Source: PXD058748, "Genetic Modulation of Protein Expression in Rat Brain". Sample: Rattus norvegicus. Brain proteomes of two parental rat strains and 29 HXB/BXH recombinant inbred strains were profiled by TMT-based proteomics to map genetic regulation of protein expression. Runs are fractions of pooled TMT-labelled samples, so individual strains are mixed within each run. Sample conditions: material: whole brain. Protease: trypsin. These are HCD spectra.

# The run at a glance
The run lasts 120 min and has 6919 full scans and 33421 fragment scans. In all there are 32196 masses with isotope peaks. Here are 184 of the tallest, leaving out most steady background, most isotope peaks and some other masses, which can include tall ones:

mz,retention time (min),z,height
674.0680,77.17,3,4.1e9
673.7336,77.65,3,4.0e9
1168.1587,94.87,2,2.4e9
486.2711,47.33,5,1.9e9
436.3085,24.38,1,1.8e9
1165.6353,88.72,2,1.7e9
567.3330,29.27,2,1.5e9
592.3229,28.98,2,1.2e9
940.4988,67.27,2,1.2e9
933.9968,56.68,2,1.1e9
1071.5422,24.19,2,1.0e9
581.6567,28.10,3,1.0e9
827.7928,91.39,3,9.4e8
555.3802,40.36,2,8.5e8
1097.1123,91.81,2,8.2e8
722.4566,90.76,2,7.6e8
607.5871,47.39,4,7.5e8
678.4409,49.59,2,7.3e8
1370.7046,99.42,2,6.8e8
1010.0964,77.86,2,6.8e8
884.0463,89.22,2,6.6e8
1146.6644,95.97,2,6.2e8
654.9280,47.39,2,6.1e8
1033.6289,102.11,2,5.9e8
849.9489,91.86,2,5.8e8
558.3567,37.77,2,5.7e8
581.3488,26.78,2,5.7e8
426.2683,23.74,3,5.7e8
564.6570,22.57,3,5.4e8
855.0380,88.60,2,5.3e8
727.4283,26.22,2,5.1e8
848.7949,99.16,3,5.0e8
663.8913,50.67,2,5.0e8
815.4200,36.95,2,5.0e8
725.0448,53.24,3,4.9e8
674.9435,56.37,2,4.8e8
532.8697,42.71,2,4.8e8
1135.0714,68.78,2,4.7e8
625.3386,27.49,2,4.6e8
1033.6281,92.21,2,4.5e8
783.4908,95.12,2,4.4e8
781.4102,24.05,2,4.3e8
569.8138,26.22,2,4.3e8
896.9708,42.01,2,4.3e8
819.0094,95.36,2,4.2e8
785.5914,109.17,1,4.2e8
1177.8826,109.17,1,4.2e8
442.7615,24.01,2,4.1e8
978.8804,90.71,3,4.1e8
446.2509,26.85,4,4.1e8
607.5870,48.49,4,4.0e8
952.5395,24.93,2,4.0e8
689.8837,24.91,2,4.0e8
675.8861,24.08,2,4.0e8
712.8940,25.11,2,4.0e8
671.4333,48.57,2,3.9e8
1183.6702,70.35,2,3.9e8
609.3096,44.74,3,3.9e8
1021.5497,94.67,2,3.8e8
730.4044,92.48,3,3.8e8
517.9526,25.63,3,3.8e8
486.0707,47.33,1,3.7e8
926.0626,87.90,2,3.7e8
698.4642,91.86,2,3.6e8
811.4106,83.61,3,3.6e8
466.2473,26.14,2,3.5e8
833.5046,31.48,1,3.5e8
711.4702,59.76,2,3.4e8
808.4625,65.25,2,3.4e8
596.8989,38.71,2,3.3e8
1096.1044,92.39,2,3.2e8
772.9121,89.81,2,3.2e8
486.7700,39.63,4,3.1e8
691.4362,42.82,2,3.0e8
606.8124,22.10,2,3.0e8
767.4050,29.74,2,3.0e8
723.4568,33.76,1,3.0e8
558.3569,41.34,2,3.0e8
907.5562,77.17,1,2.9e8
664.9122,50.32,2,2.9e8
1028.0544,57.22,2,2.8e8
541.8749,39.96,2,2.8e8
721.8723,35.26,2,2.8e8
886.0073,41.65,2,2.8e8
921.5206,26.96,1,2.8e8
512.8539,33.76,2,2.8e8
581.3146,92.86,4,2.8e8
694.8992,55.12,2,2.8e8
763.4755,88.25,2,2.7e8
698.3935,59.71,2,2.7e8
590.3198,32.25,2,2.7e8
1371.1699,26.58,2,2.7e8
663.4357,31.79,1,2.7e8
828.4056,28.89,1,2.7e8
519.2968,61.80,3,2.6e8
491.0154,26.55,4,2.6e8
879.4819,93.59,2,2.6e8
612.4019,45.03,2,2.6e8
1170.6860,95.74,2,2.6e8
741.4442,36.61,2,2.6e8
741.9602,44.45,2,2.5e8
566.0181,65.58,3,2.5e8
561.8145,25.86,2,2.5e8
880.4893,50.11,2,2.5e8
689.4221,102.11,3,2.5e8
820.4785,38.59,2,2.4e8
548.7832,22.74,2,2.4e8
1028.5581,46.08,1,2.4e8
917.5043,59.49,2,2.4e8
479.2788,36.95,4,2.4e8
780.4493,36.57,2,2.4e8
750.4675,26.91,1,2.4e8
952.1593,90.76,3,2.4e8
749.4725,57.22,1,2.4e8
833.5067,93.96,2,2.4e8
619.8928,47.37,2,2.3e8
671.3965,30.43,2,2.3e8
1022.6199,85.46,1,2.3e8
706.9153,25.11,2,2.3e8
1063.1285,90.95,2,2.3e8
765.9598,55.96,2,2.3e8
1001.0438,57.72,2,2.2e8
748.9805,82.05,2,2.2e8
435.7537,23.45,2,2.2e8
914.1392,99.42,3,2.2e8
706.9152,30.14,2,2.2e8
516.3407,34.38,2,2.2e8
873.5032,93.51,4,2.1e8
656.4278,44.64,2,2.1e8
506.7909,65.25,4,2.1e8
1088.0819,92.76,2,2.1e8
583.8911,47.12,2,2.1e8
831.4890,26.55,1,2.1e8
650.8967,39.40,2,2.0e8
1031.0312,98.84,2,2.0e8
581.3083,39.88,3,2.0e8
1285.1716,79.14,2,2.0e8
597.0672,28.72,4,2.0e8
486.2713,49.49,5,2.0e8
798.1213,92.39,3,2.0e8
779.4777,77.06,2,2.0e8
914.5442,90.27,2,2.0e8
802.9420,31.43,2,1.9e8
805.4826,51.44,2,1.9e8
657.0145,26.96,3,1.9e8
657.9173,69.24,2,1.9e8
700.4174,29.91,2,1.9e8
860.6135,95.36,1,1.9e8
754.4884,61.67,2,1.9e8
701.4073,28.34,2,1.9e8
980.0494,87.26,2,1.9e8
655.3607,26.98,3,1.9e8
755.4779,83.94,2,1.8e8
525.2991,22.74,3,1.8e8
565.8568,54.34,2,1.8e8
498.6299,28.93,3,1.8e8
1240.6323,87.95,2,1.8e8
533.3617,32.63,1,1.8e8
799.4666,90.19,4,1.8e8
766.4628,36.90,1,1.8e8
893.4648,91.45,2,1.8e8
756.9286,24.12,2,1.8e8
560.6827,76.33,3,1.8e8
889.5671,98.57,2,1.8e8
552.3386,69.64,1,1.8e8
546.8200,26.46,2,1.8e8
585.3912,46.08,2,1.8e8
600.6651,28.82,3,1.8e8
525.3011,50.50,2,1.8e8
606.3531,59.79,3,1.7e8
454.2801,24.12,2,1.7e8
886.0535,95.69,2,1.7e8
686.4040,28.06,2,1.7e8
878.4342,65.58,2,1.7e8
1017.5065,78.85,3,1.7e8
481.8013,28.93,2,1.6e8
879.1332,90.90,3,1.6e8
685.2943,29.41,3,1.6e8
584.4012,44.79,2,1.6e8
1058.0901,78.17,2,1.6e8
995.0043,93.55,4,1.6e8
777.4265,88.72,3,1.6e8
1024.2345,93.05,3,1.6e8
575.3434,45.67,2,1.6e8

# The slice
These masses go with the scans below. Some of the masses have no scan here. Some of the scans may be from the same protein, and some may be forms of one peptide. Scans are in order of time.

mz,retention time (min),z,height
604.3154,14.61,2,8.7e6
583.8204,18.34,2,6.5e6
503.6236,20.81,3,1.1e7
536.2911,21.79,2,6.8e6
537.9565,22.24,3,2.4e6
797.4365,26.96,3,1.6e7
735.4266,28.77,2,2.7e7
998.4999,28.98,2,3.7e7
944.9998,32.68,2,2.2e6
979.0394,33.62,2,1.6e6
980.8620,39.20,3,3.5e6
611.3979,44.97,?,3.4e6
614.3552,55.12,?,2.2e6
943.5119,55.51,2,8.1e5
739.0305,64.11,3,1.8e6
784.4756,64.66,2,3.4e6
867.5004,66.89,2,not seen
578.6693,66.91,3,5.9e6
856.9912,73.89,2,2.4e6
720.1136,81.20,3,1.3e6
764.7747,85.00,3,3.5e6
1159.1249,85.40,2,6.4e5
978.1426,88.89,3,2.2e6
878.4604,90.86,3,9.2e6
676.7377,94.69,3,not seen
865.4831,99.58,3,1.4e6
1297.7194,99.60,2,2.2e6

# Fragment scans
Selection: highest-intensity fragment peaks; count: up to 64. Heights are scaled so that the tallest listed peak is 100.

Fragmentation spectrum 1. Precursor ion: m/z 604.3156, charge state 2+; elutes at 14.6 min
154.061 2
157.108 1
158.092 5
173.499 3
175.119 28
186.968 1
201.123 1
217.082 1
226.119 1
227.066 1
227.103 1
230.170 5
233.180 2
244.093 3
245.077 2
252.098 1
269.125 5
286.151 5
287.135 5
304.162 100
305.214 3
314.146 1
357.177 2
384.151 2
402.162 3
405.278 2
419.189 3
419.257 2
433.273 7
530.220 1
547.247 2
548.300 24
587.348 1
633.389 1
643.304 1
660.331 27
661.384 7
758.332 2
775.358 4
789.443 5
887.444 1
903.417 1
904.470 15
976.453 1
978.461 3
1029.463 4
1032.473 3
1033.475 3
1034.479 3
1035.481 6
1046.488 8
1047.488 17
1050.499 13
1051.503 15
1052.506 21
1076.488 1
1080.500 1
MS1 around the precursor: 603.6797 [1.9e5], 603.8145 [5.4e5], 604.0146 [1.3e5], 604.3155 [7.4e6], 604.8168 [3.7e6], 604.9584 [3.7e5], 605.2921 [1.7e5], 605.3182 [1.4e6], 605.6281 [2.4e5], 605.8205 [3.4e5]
Peak identities: 304.162 = y(2); 175.119 = y(1); 660.331 = y(5); 548.300 = b(2); 904.470 = b(5); 433.273 = b(1); 661.384 = b(3); 287.135 = y(2)-NH3; 286.151 = y(2)-H2O; 789.443 = b(4); 158.092 = y(1)-NH3; 775.358 = y(6); 419.189 = y(3); 402.162 = y(3)-NH3; 305.214 = whole tag; 244.093 = internal QD; 547.247 = y(4); 405.278 = a(1); 245.077 = internal DE; 357.177 = internal DLQ; 758.332 = y(6)-NH3; 530.220 = y(4)-NH3; 643.304 = y(5)-NH3; 633.389 = a(3); 217.082 = internal DE-CO; 887.444 = b(5)-NH3; 157.108 = y(1)-H2O; 227.066 = internal DE-H2O
Candidate: [+304.2071]-QDLQDER
P(correct): 99%
From: Rho-associated protein kinase 2 (Rock2, Q62868)

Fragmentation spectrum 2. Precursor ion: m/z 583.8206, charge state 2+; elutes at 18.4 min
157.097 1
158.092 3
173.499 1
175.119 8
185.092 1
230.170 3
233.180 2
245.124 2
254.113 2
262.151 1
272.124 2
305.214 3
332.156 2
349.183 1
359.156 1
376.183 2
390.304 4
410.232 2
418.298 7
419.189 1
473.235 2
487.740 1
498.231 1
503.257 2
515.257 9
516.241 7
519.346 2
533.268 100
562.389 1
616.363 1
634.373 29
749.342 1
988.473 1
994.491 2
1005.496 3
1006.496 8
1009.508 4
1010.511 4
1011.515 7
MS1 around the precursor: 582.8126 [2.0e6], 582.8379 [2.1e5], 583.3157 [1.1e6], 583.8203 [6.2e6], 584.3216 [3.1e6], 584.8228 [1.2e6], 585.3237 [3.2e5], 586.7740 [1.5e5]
Peak identities: 533.268 = y(5); 634.373 = b(3); 515.257 = y(5)-H2O; 175.119 = y(1); 516.241 = y(5)-NH3; 418.298 = b(1); 390.304 = a(1); 305.214 = whole tag; 158.092 = y(1)-NH3; 519.346 = b(2); 245.124 = y(2)-NH3; 332.156 = y(3)-NH3; 254.113 = internal PSS-H2O; 272.124 = internal PSS; 262.151 = y(2); 185.092 = internal PS; 349.183 = y(3); 157.097 = internal PS-CO; 419.189 = y(4)-NH3; 749.342 = y(7); 359.156 = internal PSSS; 616.363 = b(3)-H2O
Candidate: [+304.2071]-ITDPSSSR
P(correct): 99%
From: Lymphocyte antigen 6H (Ly6h, F1LNW6)

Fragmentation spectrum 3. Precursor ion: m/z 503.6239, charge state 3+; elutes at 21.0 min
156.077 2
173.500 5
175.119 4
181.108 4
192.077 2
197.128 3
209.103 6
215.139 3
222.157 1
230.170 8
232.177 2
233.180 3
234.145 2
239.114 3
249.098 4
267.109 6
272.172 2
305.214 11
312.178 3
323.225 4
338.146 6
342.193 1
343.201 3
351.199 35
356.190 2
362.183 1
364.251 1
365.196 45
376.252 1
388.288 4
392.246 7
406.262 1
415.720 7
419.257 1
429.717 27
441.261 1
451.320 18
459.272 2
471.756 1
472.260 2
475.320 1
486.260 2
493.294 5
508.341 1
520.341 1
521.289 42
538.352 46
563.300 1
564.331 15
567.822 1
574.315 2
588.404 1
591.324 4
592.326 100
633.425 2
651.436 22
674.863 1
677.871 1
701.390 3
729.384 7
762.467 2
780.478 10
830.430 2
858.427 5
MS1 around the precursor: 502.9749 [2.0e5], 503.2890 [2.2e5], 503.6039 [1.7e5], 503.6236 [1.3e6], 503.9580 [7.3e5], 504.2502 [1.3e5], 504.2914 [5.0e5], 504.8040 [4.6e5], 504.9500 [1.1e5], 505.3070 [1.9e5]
Peak identities: 538.352 = y(2); 651.436 = y(3); 451.320 = y(1); 305.214 = whole tag; 858.427 = b(4); 633.425 = y(3)-H2O; 520.341 = y(2)-H2O
Candidate: [+304.2071]-YQDFLSK[+304.2071]
P(correct): 95%
From: EF-hand calcium binding domain 6 (Efcab6, A0A8I6GEK3)

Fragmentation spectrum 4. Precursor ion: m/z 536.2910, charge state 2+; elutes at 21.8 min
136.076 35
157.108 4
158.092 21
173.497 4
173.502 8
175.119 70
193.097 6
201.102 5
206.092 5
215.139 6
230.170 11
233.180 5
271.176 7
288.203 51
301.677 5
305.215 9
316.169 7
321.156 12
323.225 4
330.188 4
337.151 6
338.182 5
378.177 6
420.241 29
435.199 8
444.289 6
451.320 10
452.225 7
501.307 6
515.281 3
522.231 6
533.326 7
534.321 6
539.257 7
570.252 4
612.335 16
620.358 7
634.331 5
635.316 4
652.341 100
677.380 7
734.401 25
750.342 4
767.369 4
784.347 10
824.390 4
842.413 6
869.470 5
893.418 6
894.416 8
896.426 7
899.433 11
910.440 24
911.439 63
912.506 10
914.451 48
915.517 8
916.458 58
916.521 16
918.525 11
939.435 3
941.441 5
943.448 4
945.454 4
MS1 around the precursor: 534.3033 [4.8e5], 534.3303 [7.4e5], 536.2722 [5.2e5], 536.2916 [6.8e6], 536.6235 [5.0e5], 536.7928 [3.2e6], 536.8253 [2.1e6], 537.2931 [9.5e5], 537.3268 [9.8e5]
Peak identities: 652.341 = y(6); 175.119 = y(1); 136.076 = immonium Y; 420.241 = b(1); 734.401 = b(5); 158.092 = y(1)-NH3; 321.156 = y(2)-NH3; 305.215 = whole tag; 435.199 = y(4)-NH3; 452.225 = y(4); 539.257 = y(5); 620.358 = b(3); 677.380 = b(4); 533.326 = b(2); 378.177 = y(3)-NH3; 522.231 = y(5)-NH3; 634.331 = y(6)-H2O; 338.182 = y(2); 635.316 = y(6)-NH3; 157.108 = y(1)-H2O
Candidate: [+304.2071]-DLSGGYR
P(correct): 99%
From: Sortilin-related VPS10 domain containing receptor 2 (Sorcs2, D3ZW09)

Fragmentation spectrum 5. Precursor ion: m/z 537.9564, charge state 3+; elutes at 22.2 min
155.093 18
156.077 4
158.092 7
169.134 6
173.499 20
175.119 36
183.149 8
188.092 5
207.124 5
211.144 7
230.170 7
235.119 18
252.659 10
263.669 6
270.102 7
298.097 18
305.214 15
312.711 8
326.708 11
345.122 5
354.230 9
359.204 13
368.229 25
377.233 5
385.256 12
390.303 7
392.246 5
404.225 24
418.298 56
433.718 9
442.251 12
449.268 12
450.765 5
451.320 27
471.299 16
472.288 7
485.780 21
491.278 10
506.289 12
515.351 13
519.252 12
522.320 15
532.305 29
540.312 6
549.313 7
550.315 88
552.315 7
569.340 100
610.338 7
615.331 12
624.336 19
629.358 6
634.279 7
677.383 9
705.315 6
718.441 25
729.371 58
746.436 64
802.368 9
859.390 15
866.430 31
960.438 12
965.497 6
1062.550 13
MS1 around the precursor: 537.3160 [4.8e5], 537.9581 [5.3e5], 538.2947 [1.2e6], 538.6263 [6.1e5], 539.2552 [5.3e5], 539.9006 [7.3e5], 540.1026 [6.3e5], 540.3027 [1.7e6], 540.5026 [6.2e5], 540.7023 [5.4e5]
Peak identities: 569.340 = y(5); 550.315 = b(3); 746.436 = b(5); 729.371 = y(6); 175.119 = y(1); 866.430 = y(7); 532.305 = b(3)-H2O; 368.229 = y(3)-NH3; 718.441 = a(5); 298.097 = internal HC[+57.0215]; 522.320 = a(3); 305.214 = whole tag; 1062.550 = y(9); 449.268 = b(2); 442.251 = b(6)++; 385.256 = y(3); 433.718 = y(7)++; 183.149 = internal PI-CO; 552.315 = y(5)-NH3; 270.102 = internal HC[+57.0215]-CO; 472.288 = y(4); 158.092 = y(1)-NH3; 211.144 = internal PI; 965.497 = y(8); 629.358 = b(4)-H2O; 345.122 = internal C[+57.0215]PS; 392.246 = b(1)
Candidate: [+304.2071]-SGTPVHC[+57.0215]PSPIR
P(correct): 99%
From: BAG family molecular chaperone regulator 3 (Bag3, A6IA08)

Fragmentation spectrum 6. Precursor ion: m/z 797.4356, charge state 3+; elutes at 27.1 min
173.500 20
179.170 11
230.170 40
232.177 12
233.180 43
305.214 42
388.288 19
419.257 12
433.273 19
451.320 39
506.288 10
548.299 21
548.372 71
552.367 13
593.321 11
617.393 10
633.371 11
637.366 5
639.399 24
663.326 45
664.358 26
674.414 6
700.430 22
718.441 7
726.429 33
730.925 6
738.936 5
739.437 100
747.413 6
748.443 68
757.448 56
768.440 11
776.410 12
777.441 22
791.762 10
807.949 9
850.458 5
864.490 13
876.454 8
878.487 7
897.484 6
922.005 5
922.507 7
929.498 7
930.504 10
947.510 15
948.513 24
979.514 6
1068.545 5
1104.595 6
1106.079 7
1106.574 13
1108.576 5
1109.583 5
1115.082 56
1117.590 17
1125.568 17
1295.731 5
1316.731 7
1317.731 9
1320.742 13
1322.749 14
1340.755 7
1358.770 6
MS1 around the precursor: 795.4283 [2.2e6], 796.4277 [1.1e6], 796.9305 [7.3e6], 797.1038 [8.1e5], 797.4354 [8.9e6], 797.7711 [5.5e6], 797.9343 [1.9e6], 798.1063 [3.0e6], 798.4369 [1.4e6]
Peak identities: 663.326 = b(3); 305.214 = whole tag; 451.320 = y(1); 639.399 = y(3); 548.299 = b(2); 433.273 = b(1); 1125.568 = y(8); 1322.749 = b(7); 552.367 = y(2); 864.490 = y(11)++; 776.410 = b(4); 633.371 = b(6)++; 768.440 = y(4); 791.762 = precursor-NH3+++; 807.949 = y(10)++; 876.454 = b(11)++; 922.507 = y(12)++ isotope; 718.441 = internal DLGK[+304.2071]; 979.514 = y(13)++; 747.413 = b(9)++; 897.484 = y(5); 1068.545 = y(7); 922.005 = y(12)++
Candidate: [+304.2071]-QDDLGK[+304.2071]GGNEESTK[+304.2071]
P(correct): 99%
From: Superoxide dismutase [Cu-Zn] (Sod1, P07632)

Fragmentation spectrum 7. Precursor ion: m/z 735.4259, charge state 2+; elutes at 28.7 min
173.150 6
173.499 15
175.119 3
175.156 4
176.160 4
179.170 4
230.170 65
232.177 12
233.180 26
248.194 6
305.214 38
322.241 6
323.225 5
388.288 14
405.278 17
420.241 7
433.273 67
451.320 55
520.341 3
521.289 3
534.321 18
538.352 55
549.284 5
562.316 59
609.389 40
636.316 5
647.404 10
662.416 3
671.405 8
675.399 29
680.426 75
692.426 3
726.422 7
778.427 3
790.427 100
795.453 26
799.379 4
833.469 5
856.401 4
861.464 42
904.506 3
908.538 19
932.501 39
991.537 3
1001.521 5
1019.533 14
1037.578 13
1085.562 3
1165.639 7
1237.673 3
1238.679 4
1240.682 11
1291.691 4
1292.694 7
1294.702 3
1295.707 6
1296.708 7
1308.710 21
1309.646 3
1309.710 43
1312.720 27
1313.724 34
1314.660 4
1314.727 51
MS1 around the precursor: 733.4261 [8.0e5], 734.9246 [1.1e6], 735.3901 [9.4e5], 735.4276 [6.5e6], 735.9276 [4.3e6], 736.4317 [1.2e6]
Peak identities: 790.427 = b(4); 680.426 = y(4); 433.273 = b(1); 562.316 = b(2); 538.352 = y(2); 451.320 = y(1); 861.464 = b(5); 609.389 = y(3); 932.501 = b(6); 305.214 = whole tag; 908.538 = y(6); 534.321 = a(2); 405.278 = a(1); 1019.533 = b(7); 1037.578 = y(7); 726.422 = precursor-H2O++; 833.469 = a(5); 1001.521 = b(7)-H2O; 904.506 = a(6); 991.537 = a(7); 662.416 = y(4)-H2O; 520.341 = y(2)-H2O
Candidate: [+304.2071]-QEVEAASK[+304.2071]
P(correct): 55%
Alternative assignments: [+304.2071]-QVEEAASK[+304.2071] (prob. 15%)
The order of two neighbouring residues is in doubt.

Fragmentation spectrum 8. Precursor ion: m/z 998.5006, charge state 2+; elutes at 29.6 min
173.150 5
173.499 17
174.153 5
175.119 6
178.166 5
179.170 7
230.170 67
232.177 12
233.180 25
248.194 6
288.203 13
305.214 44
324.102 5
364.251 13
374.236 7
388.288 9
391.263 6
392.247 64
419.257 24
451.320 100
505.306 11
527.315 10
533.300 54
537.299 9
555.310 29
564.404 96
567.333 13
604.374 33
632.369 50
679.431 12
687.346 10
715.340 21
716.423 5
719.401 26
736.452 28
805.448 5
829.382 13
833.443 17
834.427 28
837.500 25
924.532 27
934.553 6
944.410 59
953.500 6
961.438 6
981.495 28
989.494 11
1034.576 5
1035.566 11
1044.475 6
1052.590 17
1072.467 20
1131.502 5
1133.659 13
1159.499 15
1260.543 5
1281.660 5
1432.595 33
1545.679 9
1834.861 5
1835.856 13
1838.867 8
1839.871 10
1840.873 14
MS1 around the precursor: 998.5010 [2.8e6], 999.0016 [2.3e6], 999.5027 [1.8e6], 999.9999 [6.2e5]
Peak identities: 451.320 = y(1); 564.404 = y(2); 392.247 = b(1); 944.410 = b(5); 305.214 = whole tag; 1432.595 = b(10); 555.310 = b(2); 736.452 = y(4); 924.532 = y(6); 837.500 = y(5); 715.340 = b(3); 1072.467 = b(6); 1052.590 = y(7); 1159.499 = b(7); 829.382 = b(4); 364.251 = a(1); 679.431 = y(3); 989.494 = precursor-H2O++; 1035.566 = y(7)-NH3; 527.315 = a(2); 687.346 = a(3); 1545.679 = b(11); 537.299 = b(2)-H2O; 1044.475 = a(6); 1131.502 = a(7); 324.102 = internal YC[+57.0215]; 1260.543 = b(8); 1281.660 = y(9); 1034.576 = y(7)-H2O
Candidate: [+304.2071]-SYC[+57.0215]NDQSTGDIK[+304.2071]
P(correct): 99%
From: Hypoxanthine-guanine phosphoribosyltransferase (Hprt1, P27605)

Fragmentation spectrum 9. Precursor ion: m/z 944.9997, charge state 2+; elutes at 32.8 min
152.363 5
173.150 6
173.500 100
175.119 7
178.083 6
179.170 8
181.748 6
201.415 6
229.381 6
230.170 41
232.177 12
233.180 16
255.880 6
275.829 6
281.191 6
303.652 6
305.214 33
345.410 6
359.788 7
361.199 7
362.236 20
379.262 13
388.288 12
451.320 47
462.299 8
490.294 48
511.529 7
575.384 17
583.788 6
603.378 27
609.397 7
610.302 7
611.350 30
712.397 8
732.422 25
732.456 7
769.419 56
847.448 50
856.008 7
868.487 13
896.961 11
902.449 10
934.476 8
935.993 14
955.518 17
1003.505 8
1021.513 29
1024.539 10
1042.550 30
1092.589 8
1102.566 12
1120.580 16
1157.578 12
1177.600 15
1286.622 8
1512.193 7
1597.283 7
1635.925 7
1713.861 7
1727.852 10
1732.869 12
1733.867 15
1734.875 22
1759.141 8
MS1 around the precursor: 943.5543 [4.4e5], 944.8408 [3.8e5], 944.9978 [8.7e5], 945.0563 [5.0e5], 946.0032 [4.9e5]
Peak identities: 769.419 = y(4); 847.448 = b(5); 490.294 = b(2); 451.320 = y(1); 305.214 = whole tag; 611.350 = y(2); 1042.550 = y(7); 1021.513 = b(7); 603.378 = b(3); 732.422 = b(4); 362.236 = b(1); 955.518 = y(6); 575.384 = a(3); 1120.580 = b(8); 1177.600 = b(9); 935.993 = precursor-H2O++; 868.487 = y(5); 1102.566 = b(8)-H2O; 1157.578 = y(8); 1024.539 = y(7)-H2O; 462.299 = a(2); 1003.505 = b(7)-H2O; 712.397 = y(3); 934.476 = b(6); 1286.622 = y(9); 1092.589 = a(8)
Candidate: [+304.2071]-GQLEDSSVGTC[+57.0215]K[+304.2071]
P(correct): 99%
From: Sorting nexin-16 (Snx16, P57769)

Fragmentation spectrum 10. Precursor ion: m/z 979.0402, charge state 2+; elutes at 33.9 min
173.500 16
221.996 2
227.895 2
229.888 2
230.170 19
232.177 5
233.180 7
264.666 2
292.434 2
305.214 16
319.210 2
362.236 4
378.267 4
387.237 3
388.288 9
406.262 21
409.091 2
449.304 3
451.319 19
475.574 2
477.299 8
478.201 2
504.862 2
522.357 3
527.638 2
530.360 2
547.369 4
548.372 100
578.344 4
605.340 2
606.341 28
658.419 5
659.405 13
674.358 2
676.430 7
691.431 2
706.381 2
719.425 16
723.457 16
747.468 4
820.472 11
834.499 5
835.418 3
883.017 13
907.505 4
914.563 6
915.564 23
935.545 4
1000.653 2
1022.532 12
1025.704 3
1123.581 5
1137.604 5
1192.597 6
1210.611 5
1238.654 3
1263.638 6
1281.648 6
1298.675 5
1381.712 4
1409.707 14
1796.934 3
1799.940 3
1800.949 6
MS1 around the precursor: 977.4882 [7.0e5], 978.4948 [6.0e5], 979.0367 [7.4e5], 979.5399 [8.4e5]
Peak identities: 548.372 = y(2); 606.341 = b(3); 406.262 = b(1); 451.319 = y(1); 719.425 = b(4); 305.214 = whole tag; 1409.707 = b(11); 659.405 = y(3)-NH3; 1022.532 = b(7); 820.472 = b(5); 477.299 = b(2); 676.430 = y(3); 1281.648 = b(10); 1192.597 = b(9)-H2O; 1263.638 = b(10)-H2O; 1210.611 = b(9); 658.419 = y(3)-H2O; 1123.581 = b(8); 1137.604 = y(8); 834.499 = y(5); 378.267 = a(1); 907.505 = b(6); 578.344 = a(3); 935.545 = y(6); 747.468 = y(4); 1381.712 = a(11); 449.304 = a(2); 1238.654 = y(9); 530.360 = y(2)-H2O; 691.431 = a(4)
Candidate: [+304.2071]-TAELTSDTSAQPK[+304.2071]
P(correct): 99%
From: Zinc finger CCCH-type containing 4 (Zc3h4, A0A8I6G746)

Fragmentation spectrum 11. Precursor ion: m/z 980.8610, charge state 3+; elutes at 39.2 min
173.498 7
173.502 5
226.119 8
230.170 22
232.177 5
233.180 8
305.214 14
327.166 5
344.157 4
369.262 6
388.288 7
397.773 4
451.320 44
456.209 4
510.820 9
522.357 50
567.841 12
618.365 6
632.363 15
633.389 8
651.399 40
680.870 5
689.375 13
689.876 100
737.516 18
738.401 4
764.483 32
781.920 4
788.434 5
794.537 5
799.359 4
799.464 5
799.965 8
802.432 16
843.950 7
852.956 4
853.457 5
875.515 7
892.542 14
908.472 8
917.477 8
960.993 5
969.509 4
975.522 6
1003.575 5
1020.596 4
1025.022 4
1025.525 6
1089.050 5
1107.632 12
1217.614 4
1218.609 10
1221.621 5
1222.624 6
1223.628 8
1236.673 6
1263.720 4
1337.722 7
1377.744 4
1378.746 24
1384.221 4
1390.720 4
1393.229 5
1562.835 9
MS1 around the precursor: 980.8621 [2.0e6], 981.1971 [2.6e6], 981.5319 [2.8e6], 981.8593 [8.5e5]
Peak identities: 689.876 = b(7)++; 522.357 = y(2); 451.320 = y(1); 651.399 = y(3); 764.483 = y(4); 1378.746 = b(7); 737.516 = b(1); 802.432 = b(9)++; 632.363 = b(6)++; 305.214 = whole tag; 892.542 = y(5); 1107.632 = y(7); 567.841 = b(5)++; 510.820 = b(4)++; 1562.835 = y(11); 226.119 = internal PQ; 917.477 = b(11)++; 908.472 = b(11)-H2O++; 633.389 = y(3)-H2O; 843.950 = b(10)-H2O++; 1337.722 = y(9); 875.515 = y(5)-NH3; 1025.525 = b(13)++ isotope; 1236.673 = y(8); 369.262 = b(1)++; 1089.050 = b(14)++; 794.537 = b(2); 327.166 = internal PQT; 680.870 = b(7)-H2O++; 853.457 = b(10)++ isotope; 960.993 = b(12)++; 1003.575 = y(6)-NH3; 397.773 = b(2)++; 456.209 = internal PQTE; 1025.022 = b(13)++; 738.401 = b(8)++; 781.920 = y(11)++; 1263.720 = b(6); 1020.596 = y(6); 852.956 = b(10)++; 344.157 = internal SQQ
Candidate: [+304.2071]-K[+304.2071]GPENEDPQTESQQLEAK[+304.2071]
P(correct): 99%
From: BAG family molecular chaperone regulator 3 (Bag3, A6IA08)

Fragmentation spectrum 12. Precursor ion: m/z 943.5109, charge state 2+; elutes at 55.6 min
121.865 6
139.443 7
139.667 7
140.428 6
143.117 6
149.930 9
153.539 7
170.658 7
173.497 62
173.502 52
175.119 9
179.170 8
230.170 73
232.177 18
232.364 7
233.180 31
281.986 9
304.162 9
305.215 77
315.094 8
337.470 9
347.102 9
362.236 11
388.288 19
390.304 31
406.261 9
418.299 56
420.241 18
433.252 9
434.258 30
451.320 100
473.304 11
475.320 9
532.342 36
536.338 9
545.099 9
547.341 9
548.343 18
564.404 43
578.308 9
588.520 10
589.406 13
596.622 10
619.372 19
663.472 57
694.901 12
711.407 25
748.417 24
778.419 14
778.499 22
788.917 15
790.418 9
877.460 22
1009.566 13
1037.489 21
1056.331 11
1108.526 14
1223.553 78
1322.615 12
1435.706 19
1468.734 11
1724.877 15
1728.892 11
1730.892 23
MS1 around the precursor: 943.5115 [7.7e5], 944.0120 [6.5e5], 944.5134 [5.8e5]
Peak identities: 451.320 = y(1); 1223.553 = b(8); 305.215 = whole tag; 663.472 = y(3); 418.299 = b(1); 564.404 = y(2); 532.342 = b(2); 390.304 = a(1); 748.417 = b(4); 778.499 = y(4); 877.460 = b(5); 1037.489 = b(6); 619.372 = b(3); 1435.706 = b(10); 1108.526 = b(7); 1009.566 = y(6); 1322.615 = b(9); 1468.734 = y(10); 347.102 = internal C[+57.0215]AD
Candidate: [+304.2071]-LNSEEC[+57.0215]ADVLK[+304.2071]
P(correct): 99%
From: WD repeat domain 11 (Wdr11, A0A8I6ACB1)

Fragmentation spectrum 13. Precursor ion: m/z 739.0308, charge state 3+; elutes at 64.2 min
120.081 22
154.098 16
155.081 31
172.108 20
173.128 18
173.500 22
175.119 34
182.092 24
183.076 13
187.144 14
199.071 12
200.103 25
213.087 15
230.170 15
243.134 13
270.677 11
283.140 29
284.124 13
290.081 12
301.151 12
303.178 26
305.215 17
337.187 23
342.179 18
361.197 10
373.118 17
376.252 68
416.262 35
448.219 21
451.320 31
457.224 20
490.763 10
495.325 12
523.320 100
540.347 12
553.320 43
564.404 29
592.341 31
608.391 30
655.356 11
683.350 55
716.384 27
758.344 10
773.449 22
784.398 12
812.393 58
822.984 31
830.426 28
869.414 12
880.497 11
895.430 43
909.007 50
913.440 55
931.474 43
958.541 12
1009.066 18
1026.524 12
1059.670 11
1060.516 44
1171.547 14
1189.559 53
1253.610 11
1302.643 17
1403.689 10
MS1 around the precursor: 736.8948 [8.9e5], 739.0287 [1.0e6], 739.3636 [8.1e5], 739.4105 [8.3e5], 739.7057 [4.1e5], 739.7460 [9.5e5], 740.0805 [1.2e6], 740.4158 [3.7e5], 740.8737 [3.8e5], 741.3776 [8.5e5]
Peak identities: 523.320 = b(2); 376.252 = b(1); 812.393 = b(4); 683.350 = b(3); 913.440 = b(5); 1189.559 = y(9); 1060.516 = y(8); 895.430 = b(5)-H2O; 553.320 = y(4); 931.474 = y(7); 416.262 = y(3); 175.119 = y(1); 830.426 = y(6); 716.384 = y(5); 303.178 = y(2); 120.081 = immonium F; 1302.643 = y(10); 305.215 = whole tag; 1171.547 = y(9)-H2O; 243.134 = internal LE; 495.325 = a(2); 1026.524 = b(6); 290.081 = internal C[+57.0215]E; 784.398 = a(4); 655.356 = a(3); 1403.689 = y(11)
Candidate: [+304.2071]-AFC[+57.0215]ETLEETNYHLQR
P(correct): 99%
From: Sorting nexin-16 (Snx16, P57769)

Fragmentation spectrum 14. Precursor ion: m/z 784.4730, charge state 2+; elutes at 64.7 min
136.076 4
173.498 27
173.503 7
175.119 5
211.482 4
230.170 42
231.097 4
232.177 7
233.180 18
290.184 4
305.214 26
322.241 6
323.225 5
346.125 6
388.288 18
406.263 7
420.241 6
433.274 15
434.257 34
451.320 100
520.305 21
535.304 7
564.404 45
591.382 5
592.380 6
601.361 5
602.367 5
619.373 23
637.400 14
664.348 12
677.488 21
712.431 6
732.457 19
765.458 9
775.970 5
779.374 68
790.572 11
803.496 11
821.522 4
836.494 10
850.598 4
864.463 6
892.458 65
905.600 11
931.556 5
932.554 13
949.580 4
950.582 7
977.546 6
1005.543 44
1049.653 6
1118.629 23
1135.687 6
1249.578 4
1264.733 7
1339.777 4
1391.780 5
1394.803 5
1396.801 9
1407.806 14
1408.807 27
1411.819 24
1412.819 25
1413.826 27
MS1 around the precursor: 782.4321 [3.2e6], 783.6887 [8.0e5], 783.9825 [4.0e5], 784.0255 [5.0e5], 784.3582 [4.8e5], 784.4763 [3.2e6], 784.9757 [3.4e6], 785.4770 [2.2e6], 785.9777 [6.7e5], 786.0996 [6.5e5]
Peak identities: 451.320 = y(1); 305.214 = whole tag; 619.373 = b(3); 520.305 = b(2); 732.457 = b(4); 433.274 = b(1); 637.400 = y(2); 932.554 = y(5)-NH3; 803.496 = b(5); 836.494 = y(4); 765.458 = y(3); 1135.687 = y(7); 591.382 = a(3); 931.556 = b(6); 601.361 = b(3)-H2O; 775.970 = precursor-NH3++; 949.580 = y(5)
Candidate: [+304.2071]-QSVIAQWK[+304.2071]
P(correct): 99%
From: Fatty-acid amide hydrolase 1 (Faah, P97612)

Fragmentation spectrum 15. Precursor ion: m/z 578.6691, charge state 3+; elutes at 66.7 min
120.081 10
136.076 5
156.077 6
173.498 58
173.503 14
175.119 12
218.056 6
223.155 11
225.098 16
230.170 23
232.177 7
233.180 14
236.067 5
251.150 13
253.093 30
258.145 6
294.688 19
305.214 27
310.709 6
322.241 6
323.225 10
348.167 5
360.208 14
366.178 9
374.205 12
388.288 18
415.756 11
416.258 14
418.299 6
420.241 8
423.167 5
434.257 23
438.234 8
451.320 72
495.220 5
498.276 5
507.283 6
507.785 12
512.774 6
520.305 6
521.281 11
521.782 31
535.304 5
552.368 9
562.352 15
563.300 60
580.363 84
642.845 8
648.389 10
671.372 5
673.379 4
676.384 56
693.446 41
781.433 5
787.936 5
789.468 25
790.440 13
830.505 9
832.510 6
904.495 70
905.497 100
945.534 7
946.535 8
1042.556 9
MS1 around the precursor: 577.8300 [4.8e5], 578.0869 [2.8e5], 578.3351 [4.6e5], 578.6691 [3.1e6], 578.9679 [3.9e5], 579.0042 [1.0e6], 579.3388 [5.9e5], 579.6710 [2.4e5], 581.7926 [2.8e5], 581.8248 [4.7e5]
Peak identities: 580.363 = y(2); 451.320 = y(1); 904.495 = b(5); 563.300 = b(2); 676.384 = b(3); 693.446 = y(3); 253.093 = internal DH; 305.214 = whole tag; 789.468 = b(4); 434.257 = b(1); 225.098 = internal DH-CO; 562.352 = y(2)-H2O; 251.150 = internal HL; 521.281 = b(6)++; 223.155 = internal HL-CO; 415.756 = y(4)++; 648.389 = a(3); 830.505 = y(4); 366.178 = internal LDH; 946.535 = y(5) isotope; 945.534 = y(5); 535.304 = a(2); 495.220 = internal DHLE
Candidate: [+304.2071]-EELLDHLEK[+304.2071]
P(correct): 99%
From: Tropomodulin-1 (Tmod1, P70567)

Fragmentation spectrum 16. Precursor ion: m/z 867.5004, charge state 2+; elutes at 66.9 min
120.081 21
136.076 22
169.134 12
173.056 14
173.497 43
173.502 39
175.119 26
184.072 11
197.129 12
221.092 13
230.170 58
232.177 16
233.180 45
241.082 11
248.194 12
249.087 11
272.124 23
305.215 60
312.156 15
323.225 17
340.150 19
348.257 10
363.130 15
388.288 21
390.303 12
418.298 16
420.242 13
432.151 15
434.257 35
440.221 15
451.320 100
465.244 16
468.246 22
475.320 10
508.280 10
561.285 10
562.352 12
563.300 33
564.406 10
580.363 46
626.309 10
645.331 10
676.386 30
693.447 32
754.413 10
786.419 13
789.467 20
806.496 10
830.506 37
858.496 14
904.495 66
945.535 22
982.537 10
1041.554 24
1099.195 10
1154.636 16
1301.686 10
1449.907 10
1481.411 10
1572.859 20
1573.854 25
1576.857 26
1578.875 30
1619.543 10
The same neutral mass as scan 15, in a different charge state and at about the same time. The peaks in common include scan 15's b(3), b(4), b(5), y(1), y(2), y(3), y(4) and y(5).
Peak identities: 451.320 = y(1); 904.495 = b(5); 305.215 = whole tag; 580.363 = y(2); 830.506 = y(4); 434.257 = b(1); 563.300 = b(2); 693.447 = y(3); 676.386 = b(3); 1041.554 = b(6); 945.535 = y(5); 789.467 = b(4); 1154.636 = b(7); 858.496 = precursor-H2O++; 562.352 = y(2)-H2O
Candidate: [+304.2071]-EELLDHLEK[+304.2071]
P(correct): 99%
From: Tropomodulin-1 (Tmod1, P70567)

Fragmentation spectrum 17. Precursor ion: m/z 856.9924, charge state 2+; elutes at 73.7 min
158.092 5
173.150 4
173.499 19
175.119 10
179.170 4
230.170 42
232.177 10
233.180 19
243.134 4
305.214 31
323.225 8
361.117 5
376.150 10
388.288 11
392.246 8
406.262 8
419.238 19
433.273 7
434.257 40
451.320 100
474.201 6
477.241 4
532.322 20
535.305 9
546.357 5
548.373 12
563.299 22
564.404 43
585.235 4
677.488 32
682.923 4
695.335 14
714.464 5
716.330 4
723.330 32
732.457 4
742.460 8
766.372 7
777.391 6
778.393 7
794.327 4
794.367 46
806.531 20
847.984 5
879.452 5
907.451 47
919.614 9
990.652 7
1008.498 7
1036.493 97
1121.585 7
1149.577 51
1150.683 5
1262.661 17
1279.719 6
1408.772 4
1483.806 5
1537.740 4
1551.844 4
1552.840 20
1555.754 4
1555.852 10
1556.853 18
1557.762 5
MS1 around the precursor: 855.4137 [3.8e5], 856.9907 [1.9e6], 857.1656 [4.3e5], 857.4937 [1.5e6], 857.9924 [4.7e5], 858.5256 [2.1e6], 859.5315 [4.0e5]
Peak identities: 451.320 = y(1); 1036.493 = b(6); 1149.577 = b(7); 907.451 = b(5); 794.367 = b(4); 564.404 = y(2); 434.257 = b(1); 723.330 = b(3); 677.488 = y(3); 305.214 = whole tag; 563.299 = b(2); 806.531 = y(4); 1262.661 = b(8); 695.335 = a(3); 535.305 = a(2); 919.614 = y(5); 406.262 = a(1); 766.372 = a(4); 1121.585 = a(7); 1008.498 = a(6); 990.652 = y(6); 1279.719 = y(8); 474.201 = internal EC[+57.0215]AL; 1150.683 = y(7); 879.452 = a(5); 847.984 = precursor-H2O++; 361.117 = internal EC[+57.0215]A; 243.134 = internal LE
Candidate: [+304.2071]-EEC[+57.0215]ALEIIK[+304.2071]
P(correct): 99%
From: 11-beta-hydroxysteroid dehydrogenase 1 (Hsd11b1, P16232)

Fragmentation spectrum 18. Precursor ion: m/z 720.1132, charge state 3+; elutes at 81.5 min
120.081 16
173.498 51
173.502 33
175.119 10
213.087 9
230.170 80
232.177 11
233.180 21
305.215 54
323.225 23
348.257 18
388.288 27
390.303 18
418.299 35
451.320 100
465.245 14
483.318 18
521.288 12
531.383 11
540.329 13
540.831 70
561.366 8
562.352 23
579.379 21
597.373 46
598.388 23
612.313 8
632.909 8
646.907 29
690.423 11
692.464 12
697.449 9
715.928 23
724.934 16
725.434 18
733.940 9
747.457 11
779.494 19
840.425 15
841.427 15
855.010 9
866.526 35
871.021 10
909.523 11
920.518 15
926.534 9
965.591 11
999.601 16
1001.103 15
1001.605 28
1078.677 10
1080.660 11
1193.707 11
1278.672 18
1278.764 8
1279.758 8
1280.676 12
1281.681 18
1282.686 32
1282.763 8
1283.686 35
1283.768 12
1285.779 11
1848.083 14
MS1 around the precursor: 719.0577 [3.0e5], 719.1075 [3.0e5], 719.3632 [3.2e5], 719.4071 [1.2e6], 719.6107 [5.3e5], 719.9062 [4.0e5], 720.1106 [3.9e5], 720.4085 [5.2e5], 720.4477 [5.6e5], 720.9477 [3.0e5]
Peak identities: 451.320 = y(1); 540.831 = b(4)++; 305.215 = whole tag; 597.373 = b(5)++; 418.299 = b(1); 866.526 = y(5); 646.907 = b(6)++; 562.352 = y(2)-NH3; 579.379 = y(2); 779.494 = y(4); 483.318 = b(3)++; 390.303 = a(1); 725.434 = b(8)-H2O++ isotope; 724.934 = b(8)-H2O++; 692.464 = y(3); 965.591 = y(6); 1080.660 = b(4); 690.423 = b(7)++; 1193.707 = y(8); 871.021 = y(10)++; 1078.677 = y(7); 733.940 = b(8)++; 561.366 = y(2)-H2O
Candidate: [+304.2071]-IK[+304.2071]DDIVSSLQK[+304.2071]
P(correct): 99%
From: Protein FAM81A (Fam81a, D4A7T8)

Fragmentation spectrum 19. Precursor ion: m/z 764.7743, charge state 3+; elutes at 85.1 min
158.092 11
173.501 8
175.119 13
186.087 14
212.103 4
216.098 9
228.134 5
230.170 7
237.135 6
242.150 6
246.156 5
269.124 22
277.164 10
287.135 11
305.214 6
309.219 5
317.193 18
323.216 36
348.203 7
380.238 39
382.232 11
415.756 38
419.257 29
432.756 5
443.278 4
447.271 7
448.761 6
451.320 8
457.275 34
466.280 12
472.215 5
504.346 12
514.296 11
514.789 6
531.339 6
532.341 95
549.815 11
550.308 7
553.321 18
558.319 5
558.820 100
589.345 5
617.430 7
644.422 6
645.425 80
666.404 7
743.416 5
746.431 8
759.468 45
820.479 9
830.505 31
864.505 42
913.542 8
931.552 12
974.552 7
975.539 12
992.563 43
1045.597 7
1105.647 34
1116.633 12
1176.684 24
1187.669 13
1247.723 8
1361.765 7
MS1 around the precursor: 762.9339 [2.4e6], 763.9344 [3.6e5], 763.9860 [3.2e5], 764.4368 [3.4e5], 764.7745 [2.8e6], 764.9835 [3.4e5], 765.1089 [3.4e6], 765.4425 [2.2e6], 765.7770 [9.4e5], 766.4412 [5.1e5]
Peak identities: 532.341 = b(2); 645.425 = b(3); 759.468 = b(4); 992.563 = y(9); 864.505 = y(8); 1105.647 = y(10); 830.505 = b(5); 419.257 = b(1); 1176.684 = y(11); 269.124 = internal NAT-H2O; 317.193 = y(3); 553.321 = y(5); 186.087 = internal NA; 175.119 = y(1); 1187.669 = b(9); 1116.633 = b(8); 931.552 = b(6); 504.346 = a(2); 975.539 = y(9)-NH3; 382.232 = y(7)++; 287.135 = internal NAT; 158.092 = y(1)-NH3; 277.164 = y(5)++; 216.098 = internal TN; 1247.723 = y(12); 746.431 = y(7)-NH3; 913.542 = b(6)-H2O; 348.203 = internal PLH; 1045.597 = b(7); 974.552 = y(9)-H2O; 447.271 = internal PLHV; 666.404 = y(6); 1361.765 = y(13); 617.430 = a(3); 237.135 = internal HV; 305.214 = whole tag; 242.150 = internal LQ; 228.134 = internal IN; 432.756 = y(8)++; 589.345 = internal PLHVAA; 246.156 = y(2)
Candidate: [+304.2071]-NLINATNAALQTPLHVAAR
P(correct): 99%
From: Ankyrin repeat domain 28 (Ankrd28, A0A8I6APS9)

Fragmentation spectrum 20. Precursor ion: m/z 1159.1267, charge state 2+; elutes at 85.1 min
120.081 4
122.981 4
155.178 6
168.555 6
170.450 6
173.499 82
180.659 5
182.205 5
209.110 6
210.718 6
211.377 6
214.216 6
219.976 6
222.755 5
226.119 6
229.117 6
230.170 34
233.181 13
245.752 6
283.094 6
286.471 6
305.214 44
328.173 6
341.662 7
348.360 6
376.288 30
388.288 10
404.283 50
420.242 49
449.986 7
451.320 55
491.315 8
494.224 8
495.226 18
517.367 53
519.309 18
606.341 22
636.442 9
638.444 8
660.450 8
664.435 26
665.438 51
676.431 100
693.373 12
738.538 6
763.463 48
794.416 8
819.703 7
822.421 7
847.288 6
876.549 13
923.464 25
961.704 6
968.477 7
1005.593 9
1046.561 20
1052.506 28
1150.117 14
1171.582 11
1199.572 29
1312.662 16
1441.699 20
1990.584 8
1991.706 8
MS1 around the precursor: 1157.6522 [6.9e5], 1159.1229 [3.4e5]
Peak identities: 676.431 = y(3); 451.320 = y(1); 420.242 = b(1); 763.463 = y(4); 305.214 = whole tag; 1199.572 = b(8); 1052.506 = b(7); 923.464 = b(6); 606.341 = b(3); 1441.699 = b(10); 519.309 = b(2); 1312.662 = b(9); 1150.117 = precursor-H2O++; 876.549 = y(5); 693.373 = b(4); 1171.582 = a(8); 1005.593 = y(6); 491.315 = a(2); 794.416 = b(5); 226.119 = internal PQ; 120.081 = immonium F
Candidate: [+304.2071]-DVSSTEEFLELSPQK[+304.2071]
P(correct): 99%
From: Gigaxonin (Gan, A6IZH1)

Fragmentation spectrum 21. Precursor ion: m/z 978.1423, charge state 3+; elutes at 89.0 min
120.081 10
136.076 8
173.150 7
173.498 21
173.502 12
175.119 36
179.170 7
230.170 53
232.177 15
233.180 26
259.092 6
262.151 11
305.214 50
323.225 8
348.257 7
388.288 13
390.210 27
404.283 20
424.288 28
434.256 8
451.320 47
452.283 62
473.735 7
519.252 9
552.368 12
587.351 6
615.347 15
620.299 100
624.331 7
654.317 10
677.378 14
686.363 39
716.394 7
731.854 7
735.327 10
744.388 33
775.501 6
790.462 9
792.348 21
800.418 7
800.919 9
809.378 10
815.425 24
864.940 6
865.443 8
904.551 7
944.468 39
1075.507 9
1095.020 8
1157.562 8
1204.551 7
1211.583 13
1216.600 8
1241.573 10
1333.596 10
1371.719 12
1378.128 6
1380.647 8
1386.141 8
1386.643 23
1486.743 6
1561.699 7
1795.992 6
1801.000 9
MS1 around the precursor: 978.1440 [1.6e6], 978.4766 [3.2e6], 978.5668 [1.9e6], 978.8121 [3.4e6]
Peak identities: 620.299 = y(5); 452.283 = b(1); 305.214 = whole tag; 944.468 = b(5); 686.363 = y(9)++; 175.119 = y(1); 744.388 = b(3); 424.288 = a(1); 390.210 = y(3); 815.425 = b(4); 792.348 = y(7); 615.347 = b(2); 1371.719 = y(9); 262.151 = y(2); 735.327 = y(6); 1333.596 = b(8); 120.081 = immonium F; 519.252 = y(4); 1075.507 = b(6); 800.919 = y(11)++ isotope; 136.076 = immonium Y; 1095.020 = y(16)++; 865.443 = y(12)++ isotope; 800.418 = y(11)++; 716.394 = a(3); 1561.699 = b(10); 1204.551 = b(7); 587.351 = a(2); 259.092 = internal EE; 864.940 = y(12)++; 1486.743 = y(10)
Candidate: [+304.2071]-FYEAEMEELDFK[+304.2071]GDTEQSR
P(correct): 99%
From: Serpin B6 (Serpinb6a, A0ABK0LM84)

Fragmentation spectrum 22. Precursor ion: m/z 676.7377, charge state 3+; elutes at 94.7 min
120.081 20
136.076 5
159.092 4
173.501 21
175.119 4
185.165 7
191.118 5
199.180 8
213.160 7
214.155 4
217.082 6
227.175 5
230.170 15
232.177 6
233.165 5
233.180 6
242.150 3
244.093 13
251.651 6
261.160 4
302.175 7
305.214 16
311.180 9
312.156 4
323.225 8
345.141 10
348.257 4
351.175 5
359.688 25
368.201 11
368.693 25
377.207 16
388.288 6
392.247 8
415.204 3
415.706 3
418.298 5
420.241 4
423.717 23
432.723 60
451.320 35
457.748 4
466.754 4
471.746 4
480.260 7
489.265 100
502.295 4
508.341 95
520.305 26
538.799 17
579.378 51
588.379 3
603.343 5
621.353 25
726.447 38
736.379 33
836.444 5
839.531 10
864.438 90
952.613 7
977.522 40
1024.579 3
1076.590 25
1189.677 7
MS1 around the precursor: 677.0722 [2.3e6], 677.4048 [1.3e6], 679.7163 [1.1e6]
Peak identities: 508.341 = y(2); 864.438 = b(5); 579.378 = y(3); 977.522 = b(6); 726.447 = y(4); 451.320 = y(1); 736.379 = b(4); 520.305 = b(2); 1076.590 = b(7); 621.353 = b(3); 120.081 = immonium F; 305.214 = whole tag; 244.093 = internal DQ; 839.531 = y(5); 345.141 = internal QTD; 199.180 = internal LI-CO; 392.247 = b(1); 213.160 = internal LV; 185.165 = internal LV-CO; 1189.677 = b(8); 952.613 = y(6); 217.082 = internal TD; 227.175 = internal LI; 233.165 = internal IF-CO; 836.444 = a(5); 603.343 = b(3)-H2O; 261.160 = internal IF; 214.155 = internal QL-CO; 502.295 = b(2)-H2O; 242.150 = internal QL
Candidate: [+304.2071]-SQTDQLVLIFAGK[+304.2071]
P(correct): 99%
From: Ubiquilin 2 (Ubqln2, D4AA63)

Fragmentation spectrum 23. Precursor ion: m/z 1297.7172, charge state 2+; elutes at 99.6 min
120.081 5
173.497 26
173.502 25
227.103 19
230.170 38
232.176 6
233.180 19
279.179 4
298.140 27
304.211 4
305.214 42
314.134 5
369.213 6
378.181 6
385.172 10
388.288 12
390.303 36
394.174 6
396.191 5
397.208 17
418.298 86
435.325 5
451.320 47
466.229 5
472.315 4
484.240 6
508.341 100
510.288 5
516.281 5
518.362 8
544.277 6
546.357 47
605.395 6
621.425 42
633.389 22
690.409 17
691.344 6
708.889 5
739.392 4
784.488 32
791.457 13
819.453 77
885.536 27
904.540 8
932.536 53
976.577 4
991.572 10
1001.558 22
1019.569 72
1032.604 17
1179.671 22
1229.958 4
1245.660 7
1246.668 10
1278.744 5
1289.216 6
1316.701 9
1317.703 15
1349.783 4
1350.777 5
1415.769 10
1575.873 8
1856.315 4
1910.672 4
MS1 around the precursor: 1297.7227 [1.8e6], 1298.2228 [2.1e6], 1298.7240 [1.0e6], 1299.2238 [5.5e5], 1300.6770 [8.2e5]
Peak identities: 508.341 = y(2); 418.298 = b(1); 819.453 = b(5); 1019.569 = b(7); 932.536 = b(6); 451.320 = y(1); 546.357 = b(2); 621.425 = y(3); 305.214 = whole tag; 390.303 = a(1); 784.488 = y(4); 298.140 = internal PEA; 885.536 = y(5); 1179.671 = y(7); 633.389 = b(3); 1001.558 = b(7)-H2O; 227.103 = internal PE; 397.208 = internal PEAV; 690.409 = b(4); 1032.604 = y(6); 1317.703 = b(10) isotope; 791.457 = a(5); 1415.769 = b(11); 991.572 = a(7); 1246.668 = b(9) isotope; 385.172 = internal SPEA; 1316.701 = b(10); 904.540 = a(6); 1575.873 = y(11); 518.362 = a(2); 1245.660 = b(9); 691.344 = internal PEAVFF; 544.277 = internal PEAVF; 605.395 = a(3); 1289.216 = precursor-NH3++; 378.181 = internal FFT-H2O; 120.081 = immonium F; 1278.744 = y(8); 396.191 = internal FFT; 314.134 = internal SPE; 1350.777 = y(9) isotope; 1349.783 = y(9)
Candidate: [+304.2071]-LQSGELSPEAVFFTYLGK[+304.2071]
P(correct): 99%
From: Fatty-acid amide hydrolase 1 (Faah, P97612)

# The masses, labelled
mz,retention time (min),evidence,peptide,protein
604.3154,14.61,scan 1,[+304.2071]-QDLQDER,Rock2
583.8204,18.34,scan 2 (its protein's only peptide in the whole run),[+304.2071]-ITDPSSSR,Ly6h (rests on one peptide)
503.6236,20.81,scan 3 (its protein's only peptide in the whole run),[+304.2071]-YQDFLSK[+304.2071],Efcab6 (rests on one peptide)
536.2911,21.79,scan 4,[+304.2071]-DLSGGYR,Sorcs2
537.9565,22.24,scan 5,[+304.2071]-SGTPVHC[+57.0215]PSPIR,Bag3
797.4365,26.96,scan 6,[+304.2071]-QDDLGK[+304.2071]GGNEESTK[+304.2071],Sod1
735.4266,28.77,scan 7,[+304.2071]-QEVEAASK[+304.2071] (uncertain),-
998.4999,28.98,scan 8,[+304.2071]-SYC[+57.0215]NDQSTGDIK[+304.2071],Hprt1
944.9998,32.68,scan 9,[+304.2071]-GQLEDSSVGTC[+57.0215]K[+304.2071],Snx16
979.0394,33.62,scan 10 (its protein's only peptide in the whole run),[+304.2071]-TAELTSDTSAQPK[+304.2071],Zc3h4 (rests on one peptide)
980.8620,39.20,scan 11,[+304.2071]-K[+304.2071]GPENEDPQTESQQLEAK[+304.2071],Bag3
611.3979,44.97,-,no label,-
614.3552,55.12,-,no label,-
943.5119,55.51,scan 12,[+304.2071]-LNSEEC[+57.0215]ADVLK[+304.2071],Wdr11
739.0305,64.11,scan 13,[+304.2071]-AFC[+57.0215]ETLEETNYHLQR,Snx16
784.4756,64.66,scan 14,[+304.2071]-QSVIAQWK[+304.2071],Faah
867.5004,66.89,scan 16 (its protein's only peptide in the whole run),[+304.2071]-EELLDHLEK[+304.2071],Tmod1 (rests on one peptide)
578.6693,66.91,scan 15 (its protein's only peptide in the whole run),[+304.2071]-EELLDHLEK[+304.2071],Tmod1 (rests on one peptide)
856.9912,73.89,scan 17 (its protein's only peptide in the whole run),[+304.2071]-EEC[+57.0215]ALEIIK[+304.2071],Hsd11b1 (rests on one peptide)
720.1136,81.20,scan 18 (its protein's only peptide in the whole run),[+304.2071]-IK[+304.2071]DDIVSSLQK[+304.2071],Fam81a (rests on one peptide)
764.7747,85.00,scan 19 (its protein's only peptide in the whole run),[+304.2071]-NLINATNAALQTPLHVAAR,Ankrd28 (rests on one peptide)
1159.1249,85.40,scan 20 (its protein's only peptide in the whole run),[+304.2071]-DVSSTEEFLELSPQK[+304.2071],Gan (rests on one peptide)
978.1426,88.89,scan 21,[+304.2071]-FYEAEMEELDFK[+304.2071]GDTEQSR,Serpinb6a
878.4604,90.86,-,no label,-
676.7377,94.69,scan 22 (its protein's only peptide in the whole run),[+304.2071]-SQTDQLVLIFAGK[+304.2071],Ubqln2 (rests on one peptide)
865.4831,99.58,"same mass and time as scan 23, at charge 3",[+304.2071]-LQSGELSPEAVFFTYLGK[+304.2071],Faah
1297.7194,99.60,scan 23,[+304.2071]-LQSGELSPEAVFFTYLGK[+304.2071],Faah

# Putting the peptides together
- Scans 5 and 11: 2 peptides of BAG family molecular chaperone regulator 3 (Bag3, A6IA08). These scans cover residues 286-297 and 537-554 of its 574 residues.
- Scans 9 and 13: 2 peptides of Sorting nexin-16 (Snx16, P57769). These scans cover residues 42-53 and 228-242 of its 344 residues.
- Scans 14 and 23: 2 peptides of Fatty-acid amide hydrolase 1 (Faah, P97612). These scans cover residues 86-103 and 456-463 of its 579 residues.